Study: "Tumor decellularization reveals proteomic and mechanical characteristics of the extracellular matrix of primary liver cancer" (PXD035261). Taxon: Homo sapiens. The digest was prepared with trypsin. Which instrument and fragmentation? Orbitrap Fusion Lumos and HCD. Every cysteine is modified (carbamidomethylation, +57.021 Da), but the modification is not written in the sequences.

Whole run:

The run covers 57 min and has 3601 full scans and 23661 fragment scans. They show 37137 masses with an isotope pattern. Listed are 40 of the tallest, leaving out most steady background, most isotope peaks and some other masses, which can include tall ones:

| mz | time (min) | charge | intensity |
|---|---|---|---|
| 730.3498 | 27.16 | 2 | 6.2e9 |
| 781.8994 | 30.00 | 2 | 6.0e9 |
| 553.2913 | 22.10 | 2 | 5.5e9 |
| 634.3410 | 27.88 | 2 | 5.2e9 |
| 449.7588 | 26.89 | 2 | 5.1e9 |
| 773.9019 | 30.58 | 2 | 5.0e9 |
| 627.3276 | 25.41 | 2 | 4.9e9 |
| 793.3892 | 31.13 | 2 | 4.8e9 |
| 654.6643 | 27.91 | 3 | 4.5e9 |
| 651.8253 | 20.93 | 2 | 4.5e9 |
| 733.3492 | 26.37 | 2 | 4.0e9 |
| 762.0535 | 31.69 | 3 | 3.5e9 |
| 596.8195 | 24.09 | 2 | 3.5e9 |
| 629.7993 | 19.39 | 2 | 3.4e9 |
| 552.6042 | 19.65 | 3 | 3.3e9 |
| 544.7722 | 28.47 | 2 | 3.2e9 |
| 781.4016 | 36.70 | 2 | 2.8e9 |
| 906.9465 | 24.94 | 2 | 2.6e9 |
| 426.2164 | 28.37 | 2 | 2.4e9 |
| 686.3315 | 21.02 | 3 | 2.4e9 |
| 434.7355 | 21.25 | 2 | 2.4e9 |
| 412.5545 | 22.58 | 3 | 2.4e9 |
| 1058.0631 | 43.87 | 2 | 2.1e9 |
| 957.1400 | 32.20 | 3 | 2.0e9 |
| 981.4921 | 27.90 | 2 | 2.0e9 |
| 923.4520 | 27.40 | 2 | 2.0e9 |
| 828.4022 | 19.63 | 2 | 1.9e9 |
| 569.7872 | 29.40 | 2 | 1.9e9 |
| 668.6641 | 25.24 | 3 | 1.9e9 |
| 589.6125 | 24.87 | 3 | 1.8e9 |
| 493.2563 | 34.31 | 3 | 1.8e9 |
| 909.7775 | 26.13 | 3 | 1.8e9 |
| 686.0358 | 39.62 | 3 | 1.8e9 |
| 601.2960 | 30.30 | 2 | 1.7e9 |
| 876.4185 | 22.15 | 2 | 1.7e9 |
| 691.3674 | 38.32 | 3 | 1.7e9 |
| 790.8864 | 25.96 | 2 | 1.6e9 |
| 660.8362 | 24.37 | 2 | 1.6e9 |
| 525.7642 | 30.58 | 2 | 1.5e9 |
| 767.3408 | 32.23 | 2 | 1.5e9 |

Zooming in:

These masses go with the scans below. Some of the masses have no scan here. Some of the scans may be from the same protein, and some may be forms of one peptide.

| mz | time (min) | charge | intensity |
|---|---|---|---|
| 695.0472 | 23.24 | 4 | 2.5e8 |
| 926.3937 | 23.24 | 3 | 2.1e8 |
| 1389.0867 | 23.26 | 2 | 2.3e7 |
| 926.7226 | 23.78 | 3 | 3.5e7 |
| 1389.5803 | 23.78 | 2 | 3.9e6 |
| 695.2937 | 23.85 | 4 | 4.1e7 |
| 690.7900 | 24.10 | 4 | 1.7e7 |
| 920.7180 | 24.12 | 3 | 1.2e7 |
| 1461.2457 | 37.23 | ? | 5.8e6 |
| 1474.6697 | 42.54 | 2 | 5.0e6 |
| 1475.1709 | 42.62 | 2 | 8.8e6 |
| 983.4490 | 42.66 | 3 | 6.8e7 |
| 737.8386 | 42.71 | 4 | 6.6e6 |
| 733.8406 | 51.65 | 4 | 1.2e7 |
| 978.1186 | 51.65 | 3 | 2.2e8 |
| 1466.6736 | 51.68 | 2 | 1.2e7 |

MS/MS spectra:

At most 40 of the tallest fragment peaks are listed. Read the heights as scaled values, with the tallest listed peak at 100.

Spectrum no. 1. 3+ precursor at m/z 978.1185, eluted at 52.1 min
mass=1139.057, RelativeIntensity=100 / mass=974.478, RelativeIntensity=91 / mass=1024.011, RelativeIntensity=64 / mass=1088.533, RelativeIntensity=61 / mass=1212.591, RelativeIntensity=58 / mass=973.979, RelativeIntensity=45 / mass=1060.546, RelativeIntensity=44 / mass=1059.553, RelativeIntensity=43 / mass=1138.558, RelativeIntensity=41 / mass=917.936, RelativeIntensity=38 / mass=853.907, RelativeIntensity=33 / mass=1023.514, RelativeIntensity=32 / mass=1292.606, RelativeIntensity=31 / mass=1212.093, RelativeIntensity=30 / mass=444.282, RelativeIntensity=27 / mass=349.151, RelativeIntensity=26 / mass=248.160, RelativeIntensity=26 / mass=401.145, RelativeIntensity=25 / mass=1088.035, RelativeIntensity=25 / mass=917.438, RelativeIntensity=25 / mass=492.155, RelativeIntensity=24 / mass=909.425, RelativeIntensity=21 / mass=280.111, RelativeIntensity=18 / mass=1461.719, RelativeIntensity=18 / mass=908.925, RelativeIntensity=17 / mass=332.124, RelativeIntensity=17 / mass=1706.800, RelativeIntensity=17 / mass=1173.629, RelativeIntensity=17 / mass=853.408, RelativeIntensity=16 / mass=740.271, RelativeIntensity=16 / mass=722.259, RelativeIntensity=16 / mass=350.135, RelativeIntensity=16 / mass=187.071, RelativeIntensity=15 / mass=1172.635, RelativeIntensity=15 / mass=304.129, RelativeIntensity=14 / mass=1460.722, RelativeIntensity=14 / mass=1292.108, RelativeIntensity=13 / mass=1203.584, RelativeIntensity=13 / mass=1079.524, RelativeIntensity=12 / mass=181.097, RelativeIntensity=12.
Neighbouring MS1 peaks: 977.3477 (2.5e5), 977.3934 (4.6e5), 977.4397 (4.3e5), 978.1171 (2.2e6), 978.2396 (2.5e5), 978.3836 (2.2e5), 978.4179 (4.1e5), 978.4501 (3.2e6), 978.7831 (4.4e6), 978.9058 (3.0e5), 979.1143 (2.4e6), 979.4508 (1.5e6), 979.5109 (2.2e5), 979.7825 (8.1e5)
Peak annotations:
248.16 y2 +TK
444.28 y4 +PV
1059.55 y10
1172.64 y11 +I
1460.72 y13 +CQ
853.41 y15^2 +NM
917.44 y16^2 +Q
973.98 y17^2 +L
1023.51 y18^2 +V
1088.04 y19^2 +E
1138.56 y20^2 +T
1212.09 y21^2 +F
1292.11 y22^2 +C
187.07 b2 +EG
350.14 b3 +Y
908.93 y16-NH3^2
1079.52 y19-NH3^2
1203.58 y21-NH3^2
332.12 b3-H2O
492.16 b4-H2O
740.27 b6-H2O
853.91 y15^2+i
909.43 y16-NH3^2+i
917.94 y16^2+i
974.48 y17^2+i
1024.01 y18^2+i
1088.53 y19^2+i
1139.06 y20^2+i
1173.63 y11+i
1212.59 y21^2+i
1292.61 y22^2+i
1461.72 y13+i
Proposed peptide: EGYCFTEVLQNMCQIGSSNRNPVTK (confident)
From: Fibrillin-1 (FBN1, P35555)

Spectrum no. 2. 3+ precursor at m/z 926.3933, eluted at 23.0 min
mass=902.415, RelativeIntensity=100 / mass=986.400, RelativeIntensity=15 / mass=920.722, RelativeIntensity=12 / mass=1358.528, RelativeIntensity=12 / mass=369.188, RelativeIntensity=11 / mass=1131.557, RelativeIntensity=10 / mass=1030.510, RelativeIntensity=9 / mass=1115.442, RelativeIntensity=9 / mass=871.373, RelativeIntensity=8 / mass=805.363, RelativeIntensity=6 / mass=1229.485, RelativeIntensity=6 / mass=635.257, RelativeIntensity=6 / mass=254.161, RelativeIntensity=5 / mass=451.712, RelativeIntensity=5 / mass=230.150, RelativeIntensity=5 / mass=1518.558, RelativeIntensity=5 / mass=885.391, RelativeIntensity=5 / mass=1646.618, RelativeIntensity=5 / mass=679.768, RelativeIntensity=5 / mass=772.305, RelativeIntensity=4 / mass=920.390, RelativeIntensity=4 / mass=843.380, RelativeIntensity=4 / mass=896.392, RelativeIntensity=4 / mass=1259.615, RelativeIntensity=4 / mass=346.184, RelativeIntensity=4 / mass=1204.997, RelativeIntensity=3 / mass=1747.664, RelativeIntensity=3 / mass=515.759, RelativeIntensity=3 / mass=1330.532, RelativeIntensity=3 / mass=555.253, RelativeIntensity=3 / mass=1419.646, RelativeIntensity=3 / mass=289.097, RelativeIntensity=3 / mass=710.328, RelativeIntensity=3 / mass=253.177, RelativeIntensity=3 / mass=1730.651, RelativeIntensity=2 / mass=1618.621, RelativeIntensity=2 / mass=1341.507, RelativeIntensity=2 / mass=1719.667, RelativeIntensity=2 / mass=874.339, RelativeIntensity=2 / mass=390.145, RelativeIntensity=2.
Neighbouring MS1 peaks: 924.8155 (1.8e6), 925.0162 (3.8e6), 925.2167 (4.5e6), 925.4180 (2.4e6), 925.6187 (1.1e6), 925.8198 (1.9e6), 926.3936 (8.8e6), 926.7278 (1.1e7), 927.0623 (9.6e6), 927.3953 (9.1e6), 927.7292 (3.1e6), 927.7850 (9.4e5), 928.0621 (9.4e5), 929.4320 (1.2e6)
Peak annotations:
346.18 y3 +NGR
635.26 y5 +CE
805.36 y7 +GI
902.42 y8 +P
451.71 y8^2
1030.51 y9 +K
515.76 y9^2
1131.56 y10 +T
1259.62 y11 +Q
1419.65 y12 +C
710.33 y12^2
896.39 y15^2 +ENE
1205.00 y21^2
254.16 b2 +RP
369.19 b3 +D
555.25 b5 +GE
772.31 b7 +GC
871.37 b8 +V
986.40 b9 +D
1115.44 b10 +E
1229.49 b11 +N
1358.53 b12 +E
679.77 b12^2
1518.56 b13 +C
1646.62 b14 +Q
1747.66 b15 +T
874.34 b15^2
885.39 y8-NH3
1341.51 b12-NH3
1730.65 b15-NH3
843.38 a8
1330.53 a12
1618.62 a14
1719.67 a15
920.39 parent-H2O^3
920.72 parent-NH3^3
230.15 int. TK
289.10 int. CQ
390.15 int. CQT
Proposed peptide: RPDGEGCVDENECQTKPGICENGR (confident)
From: Fibrillin-1 (FBN1, P35555)

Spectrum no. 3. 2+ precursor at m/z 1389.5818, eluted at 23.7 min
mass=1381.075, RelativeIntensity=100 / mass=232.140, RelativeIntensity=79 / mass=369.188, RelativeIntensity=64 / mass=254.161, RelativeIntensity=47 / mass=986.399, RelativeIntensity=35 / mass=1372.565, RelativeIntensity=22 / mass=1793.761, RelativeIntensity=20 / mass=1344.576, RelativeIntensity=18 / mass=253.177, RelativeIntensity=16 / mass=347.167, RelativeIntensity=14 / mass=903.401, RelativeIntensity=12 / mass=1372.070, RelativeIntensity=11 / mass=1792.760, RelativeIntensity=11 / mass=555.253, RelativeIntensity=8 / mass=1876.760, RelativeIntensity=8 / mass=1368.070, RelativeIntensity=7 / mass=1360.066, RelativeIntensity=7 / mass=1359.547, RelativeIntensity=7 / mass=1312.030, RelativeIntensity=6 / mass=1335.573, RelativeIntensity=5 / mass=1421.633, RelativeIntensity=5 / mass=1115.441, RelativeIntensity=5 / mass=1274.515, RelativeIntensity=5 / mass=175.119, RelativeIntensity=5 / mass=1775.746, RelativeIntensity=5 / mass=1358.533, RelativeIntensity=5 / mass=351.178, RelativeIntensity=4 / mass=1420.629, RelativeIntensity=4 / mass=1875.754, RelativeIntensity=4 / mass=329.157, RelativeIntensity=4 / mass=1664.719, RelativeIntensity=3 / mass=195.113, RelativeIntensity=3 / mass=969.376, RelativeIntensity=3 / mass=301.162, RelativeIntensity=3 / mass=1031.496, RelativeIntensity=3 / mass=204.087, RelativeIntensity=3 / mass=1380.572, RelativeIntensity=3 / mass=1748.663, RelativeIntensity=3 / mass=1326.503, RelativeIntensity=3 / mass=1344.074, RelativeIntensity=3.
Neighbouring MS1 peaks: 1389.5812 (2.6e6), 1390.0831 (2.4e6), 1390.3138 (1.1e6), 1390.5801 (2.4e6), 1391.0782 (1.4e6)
Compared with scan 2, the neutral mass is about 0.99 Da heavier. The peaks in common include scan 2's b2, b3, b5, b9, b10 and b12. Moved by the same mass: that scan's y3 to 347.17, y8 to 903.40, y9 to 1031.50, y12 to 1420.63.
Peak annotations:
175.12 y1 +R
232.14 y2 +G
347.17 y3 +N[Deamidated]
903.40 y8
1031.50 y9 +K
1420.63 y12 +CQT
1792.76 y15 +ENE
254.16 b2 +RP
369.19 b3 +D
555.25 b5 +GE
986.40 b9
1115.44 b10 +E
1358.53 b12 +NE
1875.75 b16
329.16 y3-H2O
1775.75 y15-NH3
351.18 b3-H2O
969.38 b9-NH3
1380.57 parent-H2O^2
1381.08 parent-NH3^2
1359.55 b12+i
1421.63 y12+i
1793.76 y15+i
1876.76 b16+i
Proposed peptide: RPDGEGCVDENECQTKPGICEN[Deamidated]GR (probable)
From: Fibrillin-1 (FBN1, P35555)

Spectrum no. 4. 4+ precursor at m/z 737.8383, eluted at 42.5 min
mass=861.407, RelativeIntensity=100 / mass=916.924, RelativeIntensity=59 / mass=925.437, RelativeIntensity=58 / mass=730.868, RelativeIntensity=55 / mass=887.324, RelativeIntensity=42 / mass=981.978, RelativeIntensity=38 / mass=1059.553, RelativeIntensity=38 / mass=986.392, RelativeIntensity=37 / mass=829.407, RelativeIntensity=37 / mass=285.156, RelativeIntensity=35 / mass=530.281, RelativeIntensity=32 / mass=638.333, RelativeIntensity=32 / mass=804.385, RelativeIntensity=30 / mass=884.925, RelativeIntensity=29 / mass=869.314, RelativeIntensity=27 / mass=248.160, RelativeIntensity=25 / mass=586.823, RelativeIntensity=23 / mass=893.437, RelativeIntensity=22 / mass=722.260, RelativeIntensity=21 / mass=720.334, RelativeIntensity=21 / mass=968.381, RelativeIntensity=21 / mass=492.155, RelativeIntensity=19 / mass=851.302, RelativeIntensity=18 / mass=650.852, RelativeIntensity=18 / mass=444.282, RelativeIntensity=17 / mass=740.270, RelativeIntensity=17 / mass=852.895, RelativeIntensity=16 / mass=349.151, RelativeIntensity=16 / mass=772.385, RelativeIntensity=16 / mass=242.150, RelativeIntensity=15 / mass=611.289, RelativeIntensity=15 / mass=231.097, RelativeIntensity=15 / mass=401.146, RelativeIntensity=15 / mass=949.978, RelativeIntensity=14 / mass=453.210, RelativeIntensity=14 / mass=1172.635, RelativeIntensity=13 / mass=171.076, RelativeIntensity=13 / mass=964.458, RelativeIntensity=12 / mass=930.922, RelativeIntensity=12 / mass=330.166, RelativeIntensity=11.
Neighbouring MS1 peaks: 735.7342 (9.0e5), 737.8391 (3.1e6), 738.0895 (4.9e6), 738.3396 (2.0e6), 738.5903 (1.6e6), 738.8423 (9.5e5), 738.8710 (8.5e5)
Relative to scan 1, this peptide measures about 15.99 Da heavier. Recurring here: scan 1's y2, y4, y10 and y11. Moved by the same mass, divided by the ion's charge: that scan's y15^2 to 861.41, y16^2 to 925.44, y17^2 to 981.98.
Peak annotations:
248.16 y2 +TK
444.28 y4 +PV
1059.55 y10
530.28 y10^2
1172.64 y11 +I
586.82 y11^2
650.85 y12^2 +Q
730.87 y13^2 +C
804.39 y14^2 +M[Oxidation]
861.41 y15^2 +N
925.44 y16^2 +Q
981.98 y17^2 +L
887.32 b7
986.39 b8 +V
772.39 y14-CH4SO^2
829.41 y15-CH4SO^2
852.90 y15-NH3^2
893.44 y16-CH4SO^2
916.92 y16-NH3^2
949.98 y17-CH4SO^2
492.16 b4-H2O
740.27 b6-H2O
869.31 b7-H2O
968.38 b8-H2O
231.10 int. TE
242.15 int. LQ
330.17 int. TEV
Proposed peptide: EGYCFTEVLQNM[Oxidation]CQIGSSNRNPVTK (probable)
From: Fibrillin-1 (FBN1, P35555)

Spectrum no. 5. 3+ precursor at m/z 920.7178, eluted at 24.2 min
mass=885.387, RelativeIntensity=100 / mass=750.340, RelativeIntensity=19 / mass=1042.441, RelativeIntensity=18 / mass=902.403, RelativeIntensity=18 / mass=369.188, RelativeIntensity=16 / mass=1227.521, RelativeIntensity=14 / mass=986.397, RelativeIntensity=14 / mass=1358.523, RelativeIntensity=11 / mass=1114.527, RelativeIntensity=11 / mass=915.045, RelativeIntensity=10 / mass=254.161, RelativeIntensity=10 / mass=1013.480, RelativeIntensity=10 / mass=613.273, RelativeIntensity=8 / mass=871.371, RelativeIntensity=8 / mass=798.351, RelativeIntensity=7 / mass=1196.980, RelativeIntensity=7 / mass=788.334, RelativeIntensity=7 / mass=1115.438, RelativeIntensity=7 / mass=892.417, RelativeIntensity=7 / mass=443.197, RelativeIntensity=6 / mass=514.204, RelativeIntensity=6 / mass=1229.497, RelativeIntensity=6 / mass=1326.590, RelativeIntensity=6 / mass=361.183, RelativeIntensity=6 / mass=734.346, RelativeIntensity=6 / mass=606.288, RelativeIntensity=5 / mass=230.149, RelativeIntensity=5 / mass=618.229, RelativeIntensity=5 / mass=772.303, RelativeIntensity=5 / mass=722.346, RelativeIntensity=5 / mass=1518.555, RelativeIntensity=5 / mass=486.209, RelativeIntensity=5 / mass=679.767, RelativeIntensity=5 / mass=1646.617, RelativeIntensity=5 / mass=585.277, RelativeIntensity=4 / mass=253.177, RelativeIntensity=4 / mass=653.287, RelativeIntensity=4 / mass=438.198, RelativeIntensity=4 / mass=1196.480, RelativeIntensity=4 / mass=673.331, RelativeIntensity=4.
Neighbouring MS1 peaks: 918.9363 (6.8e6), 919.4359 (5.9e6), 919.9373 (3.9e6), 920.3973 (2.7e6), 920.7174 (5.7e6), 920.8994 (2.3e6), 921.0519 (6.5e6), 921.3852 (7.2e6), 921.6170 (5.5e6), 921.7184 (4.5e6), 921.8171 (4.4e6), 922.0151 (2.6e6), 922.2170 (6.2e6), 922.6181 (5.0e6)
Relative to scan 2, the neutral mass is about 17.03 Da lighter. Recurring here: that scan's b7, b8, b9, b10, b12, b12^2, b13 and b14. Moved by the same mass, divided by the ion's charge: scan 2's y5 to 618.23, y7 to 788.33, y8 to 885.39, y8^2 to 443.20, y9 to 1013.48.
Peak annotations:
618.23 y5
788.33 y7 +GI
885.39 y8 +P
443.20 y8^2
1013.48 y9 +K
1114.53 y10 +T
1196.48 y21^2
254.16 b2 +RP
369.19 b3 +D
772.30 b7
871.37 b8 +V
986.40 b9 +D
1115.44 b10 +E
1358.52 b12 +NE
679.77 b12^2
1518.56 b13 +C
1646.62 b14 +Q
915.05 parent-NH3^3
230.15 int. TK
1196.98 y21^2+i
Proposed peptide: RPDGEGCVDENECQTKPGICEN[Ammonia-loss]GR (likely)
From: Fibrillin-1 (FBN1, P35555), if the peptide is right

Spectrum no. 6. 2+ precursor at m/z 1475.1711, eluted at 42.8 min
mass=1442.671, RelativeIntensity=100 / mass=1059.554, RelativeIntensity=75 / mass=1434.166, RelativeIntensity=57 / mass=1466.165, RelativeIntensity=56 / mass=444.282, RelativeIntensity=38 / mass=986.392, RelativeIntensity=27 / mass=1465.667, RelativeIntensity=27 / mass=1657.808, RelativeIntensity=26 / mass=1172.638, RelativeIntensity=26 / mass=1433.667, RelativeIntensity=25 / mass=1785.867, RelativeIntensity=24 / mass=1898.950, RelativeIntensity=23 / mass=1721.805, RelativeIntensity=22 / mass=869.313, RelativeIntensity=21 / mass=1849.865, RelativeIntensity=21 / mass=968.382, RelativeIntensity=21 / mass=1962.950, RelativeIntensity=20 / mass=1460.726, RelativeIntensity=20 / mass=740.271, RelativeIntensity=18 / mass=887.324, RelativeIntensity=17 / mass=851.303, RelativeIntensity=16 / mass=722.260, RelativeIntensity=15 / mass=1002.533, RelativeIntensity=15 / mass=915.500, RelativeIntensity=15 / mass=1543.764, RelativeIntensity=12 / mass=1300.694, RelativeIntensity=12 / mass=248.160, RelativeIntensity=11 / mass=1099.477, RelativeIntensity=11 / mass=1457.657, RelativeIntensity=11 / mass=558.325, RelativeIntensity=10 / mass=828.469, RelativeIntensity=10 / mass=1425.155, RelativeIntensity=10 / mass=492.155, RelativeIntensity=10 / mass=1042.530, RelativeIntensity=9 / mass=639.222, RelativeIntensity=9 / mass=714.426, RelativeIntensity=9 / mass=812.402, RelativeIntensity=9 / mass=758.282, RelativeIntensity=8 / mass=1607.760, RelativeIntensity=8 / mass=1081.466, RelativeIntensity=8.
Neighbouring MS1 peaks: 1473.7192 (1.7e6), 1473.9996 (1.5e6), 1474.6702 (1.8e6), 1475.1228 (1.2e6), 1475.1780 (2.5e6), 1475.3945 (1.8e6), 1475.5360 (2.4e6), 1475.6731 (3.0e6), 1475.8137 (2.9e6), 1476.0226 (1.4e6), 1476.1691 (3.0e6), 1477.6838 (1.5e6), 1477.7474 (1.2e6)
Peak annotations:
248.16 y2 +TK
444.28 y4 +PV
558.33 y5 +N
714.43 y6 +R
828.47 y7 +N
915.50 y8 +S
1002.53 y9 +S
1059.55 y10 +G
1172.64 y11 +I
1300.69 y12 +Q
1460.73 y13 +C
1607.76 y14 +M[Oxidation]
1721.81 y15 +N
1849.87 y16 +Q
1962.95 y17 +L
758.28 b6
887.32 b7 +E
986.39 b8 +V
1099.48 b9 +L
1042.53 y10-NH3
1543.76 y14-CH4SO
1657.81 y15-CH4SO
1785.87 y16-CH4SO
1898.95 y17-CH4SO
492.16 b4-H2O
639.22 b5-H2O
740.27 b6-H2O
869.31 b7-H2O
968.38 b8-H2O
1081.47 b9-H2O
1442.67 parent-CH4SO^2
1465.67 parent-H2O^2
1466.17 parent-NH3^2
Proposed peptide: EGYCFTEVLQNM[Oxidation]CQIGSSNRNPVTK isolated at M+1 (confident)
From: Fibrillin-1 (FBN1, P35555)

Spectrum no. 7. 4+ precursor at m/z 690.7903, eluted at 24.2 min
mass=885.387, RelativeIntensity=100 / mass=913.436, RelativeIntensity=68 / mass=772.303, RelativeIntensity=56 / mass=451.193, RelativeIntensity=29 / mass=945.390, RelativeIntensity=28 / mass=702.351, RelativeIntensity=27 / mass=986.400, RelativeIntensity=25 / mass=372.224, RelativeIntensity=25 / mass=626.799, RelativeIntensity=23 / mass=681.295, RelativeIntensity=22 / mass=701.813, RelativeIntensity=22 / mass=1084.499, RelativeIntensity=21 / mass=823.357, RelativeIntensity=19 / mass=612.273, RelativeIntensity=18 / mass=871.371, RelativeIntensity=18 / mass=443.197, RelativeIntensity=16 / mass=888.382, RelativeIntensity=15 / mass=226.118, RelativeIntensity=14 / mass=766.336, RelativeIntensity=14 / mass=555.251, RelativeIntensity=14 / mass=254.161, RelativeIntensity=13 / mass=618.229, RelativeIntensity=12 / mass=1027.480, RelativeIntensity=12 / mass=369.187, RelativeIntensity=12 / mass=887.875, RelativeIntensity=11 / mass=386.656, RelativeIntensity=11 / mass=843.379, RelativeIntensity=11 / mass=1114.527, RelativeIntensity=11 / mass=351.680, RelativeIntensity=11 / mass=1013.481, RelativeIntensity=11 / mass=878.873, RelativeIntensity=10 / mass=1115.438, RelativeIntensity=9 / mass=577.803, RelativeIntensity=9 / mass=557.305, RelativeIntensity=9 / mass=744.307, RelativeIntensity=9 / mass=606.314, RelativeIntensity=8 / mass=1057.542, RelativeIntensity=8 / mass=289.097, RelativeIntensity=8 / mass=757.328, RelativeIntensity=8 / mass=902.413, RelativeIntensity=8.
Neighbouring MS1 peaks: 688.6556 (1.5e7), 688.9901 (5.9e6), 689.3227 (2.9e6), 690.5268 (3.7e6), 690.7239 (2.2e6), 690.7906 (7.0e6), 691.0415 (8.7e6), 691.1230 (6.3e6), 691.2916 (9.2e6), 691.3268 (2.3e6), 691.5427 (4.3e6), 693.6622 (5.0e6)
Against scan 2, this peptide measures about 17.03 Da lighter. The peaks in common include that scan's b2, b3, b5, b7, b8, b9 and b10. Moved by the same mass, divided by the ion's charge: scan 2's y5 to 618.23, y8 to 885.39, y8^2 to 443.20, y9 to 1013.48, y10 to 1114.53.
Peak annotations:
618.23 y5
885.39 y8 +PGI
443.20 y8^2
1013.48 y9 +K
1114.53 y10 +T
701.81 y12^2 +CQ
766.34 y13^2 +E
823.36 y14^2 +N
887.88 y15^2 +E
945.39 y16^2 +D
254.16 b2 +RP
369.19 b3 +D
555.25 b5 +GE
612.27 b6 +G
772.30 b7 +C
386.66 b7^2
871.37 b8 +V
986.40 b9 +D
1115.44 b10 +E
757.33 y13-H2O^2
878.87 y15-H2O^2
744.31 a7
843.38 a8
289.10 int. CQ
888.38 y15^2+i
Proposed peptide: RPDGEGCVDENECQTKPGICEN[Ammonia-loss]GR (likely)
From: Fibrillin-1 (FBN1, P35555), if the peptide is right

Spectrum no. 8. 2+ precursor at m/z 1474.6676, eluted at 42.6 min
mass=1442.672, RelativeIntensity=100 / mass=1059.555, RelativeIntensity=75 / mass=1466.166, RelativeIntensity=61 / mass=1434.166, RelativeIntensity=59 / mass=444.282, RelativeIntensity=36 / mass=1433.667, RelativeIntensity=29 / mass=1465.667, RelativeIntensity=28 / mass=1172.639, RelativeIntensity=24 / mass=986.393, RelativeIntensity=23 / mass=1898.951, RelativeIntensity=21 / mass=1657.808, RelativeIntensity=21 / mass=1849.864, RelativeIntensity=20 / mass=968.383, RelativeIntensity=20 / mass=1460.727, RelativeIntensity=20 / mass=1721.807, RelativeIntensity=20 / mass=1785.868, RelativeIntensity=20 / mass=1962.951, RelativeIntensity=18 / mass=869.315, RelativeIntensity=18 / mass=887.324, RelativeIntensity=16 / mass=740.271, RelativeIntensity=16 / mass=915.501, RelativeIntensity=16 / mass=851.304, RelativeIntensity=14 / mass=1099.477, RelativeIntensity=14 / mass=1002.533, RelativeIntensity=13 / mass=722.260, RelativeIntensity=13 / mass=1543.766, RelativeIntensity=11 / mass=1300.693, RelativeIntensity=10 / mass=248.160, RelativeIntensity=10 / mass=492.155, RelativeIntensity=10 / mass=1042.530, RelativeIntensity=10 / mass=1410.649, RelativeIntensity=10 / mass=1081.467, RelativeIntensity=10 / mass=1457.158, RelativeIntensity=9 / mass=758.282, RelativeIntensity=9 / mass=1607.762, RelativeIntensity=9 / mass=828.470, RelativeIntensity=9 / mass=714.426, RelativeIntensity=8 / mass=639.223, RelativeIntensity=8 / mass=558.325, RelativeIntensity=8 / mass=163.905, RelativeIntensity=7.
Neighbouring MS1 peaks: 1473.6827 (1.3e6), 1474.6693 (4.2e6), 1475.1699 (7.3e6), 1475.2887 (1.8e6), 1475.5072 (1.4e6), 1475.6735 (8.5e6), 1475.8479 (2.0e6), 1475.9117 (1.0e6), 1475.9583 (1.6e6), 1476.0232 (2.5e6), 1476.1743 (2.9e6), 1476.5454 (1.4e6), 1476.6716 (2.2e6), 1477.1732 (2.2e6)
The same neutral mass as scan 4, in a different charge state and at about the same time. Recurring here: scan 4's b7, b8, y2, y4, y10 and y11.
Peak annotations:
248.16 y2 +TK
444.28 y4 +PV
558.33 y5 +N
714.43 y6 +R
828.47 y7 +N
915.50 y8 +S
1002.53 y9 +S
1059.56 y10 +G
1172.64 y11 +I
1300.69 y12 +Q
1460.73 y13 +C
1607.76 y14 +M[Oxidation]
1721.81 y15 +N
1849.86 y16 +Q
1962.95 y17 +L
758.28 b6
887.32 b7 +E
986.39 b8 +V
1099.48 b9 +L
1042.53 y10-NH3
1543.77 y14-CH4SO
1657.81 y15-CH4SO
1785.87 y16-CH4SO
1898.95 y17-CH4SO
492.16 b4-H2O
639.22 b5-H2O
740.27 b6-H2O
869.32 b7-H2O
968.38 b8-H2O
1081.47 b9-H2O
1442.67 parent-CH4SO^2
1465.67 parent-H2O^2
1466.17 parent-NH3^2
Proposed peptide: EGYCFTEVLQNM[Oxidation]CQIGSSNRNPVTK (confident)
From: Fibrillin-1 (FBN1, P35555)

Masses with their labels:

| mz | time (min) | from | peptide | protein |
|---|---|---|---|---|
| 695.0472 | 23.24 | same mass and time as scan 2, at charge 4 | RPDGEGCVDENECQTKPGICENGR | FBN1 |
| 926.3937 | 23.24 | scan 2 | RPDGEGCVDENECQTKPGICENGR | FBN1 |
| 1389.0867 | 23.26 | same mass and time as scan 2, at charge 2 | RPDGEGCVDENECQTKPGICENGR | FBN1 |
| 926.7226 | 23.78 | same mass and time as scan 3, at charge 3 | RPDGEGCVDENECQTKPGICEN[Deamidated]GR | FBN1 |
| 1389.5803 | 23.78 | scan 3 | RPDGEGCVDENECQTKPGICEN[Deamidated]GR | FBN1 |
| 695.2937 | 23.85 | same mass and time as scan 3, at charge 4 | RPDGEGCVDENECQTKPGICEN[Deamidated]GR | FBN1 |
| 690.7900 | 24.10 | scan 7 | RPDGEGCVDENECQTKPGICEN[Ammonia-loss]GR (uncertain) | FBN1, if the peptide is right |
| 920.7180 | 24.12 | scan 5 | RPDGEGCVDENECQTKPGICEN[Ammonia-loss]GR (uncertain) | FBN1, if the peptide is right |
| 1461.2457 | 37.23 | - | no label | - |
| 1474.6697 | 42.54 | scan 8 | EGYCFTEVLQNM[Oxidation]CQIGSSNRNPVTK | FBN1 |
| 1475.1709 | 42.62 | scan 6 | EGYCFTEVLQNM[Oxidation]CQIGSSNRNPVTK isolated at M+1 | FBN1 |
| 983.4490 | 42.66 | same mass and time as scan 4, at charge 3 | EGYCFTEVLQNM[Oxidation]CQIGSSNRNPVTK | FBN1 |
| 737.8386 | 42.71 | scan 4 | EGYCFTEVLQNM[Oxidation]CQIGSSNRNPVTK | FBN1 |
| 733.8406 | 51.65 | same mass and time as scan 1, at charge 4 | EGYCFTEVLQNMCQIGSSNRNPVTK | FBN1 |
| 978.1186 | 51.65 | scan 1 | EGYCFTEVLQNMCQIGSSNRNPVTK | FBN1 |
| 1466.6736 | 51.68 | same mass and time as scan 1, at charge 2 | EGYCFTEVLQNMCQIGSSNRNPVTK | FBN1 |

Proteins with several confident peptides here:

- Scans 1, 2, 3, 4, 6 and 8: 2 peptides of Fibrillin-1 (FBN1, P35555). These scans cover residues 2283-2306 and 2336-2360 of its 2871 residues. Scans 5 and 7 may belong here too.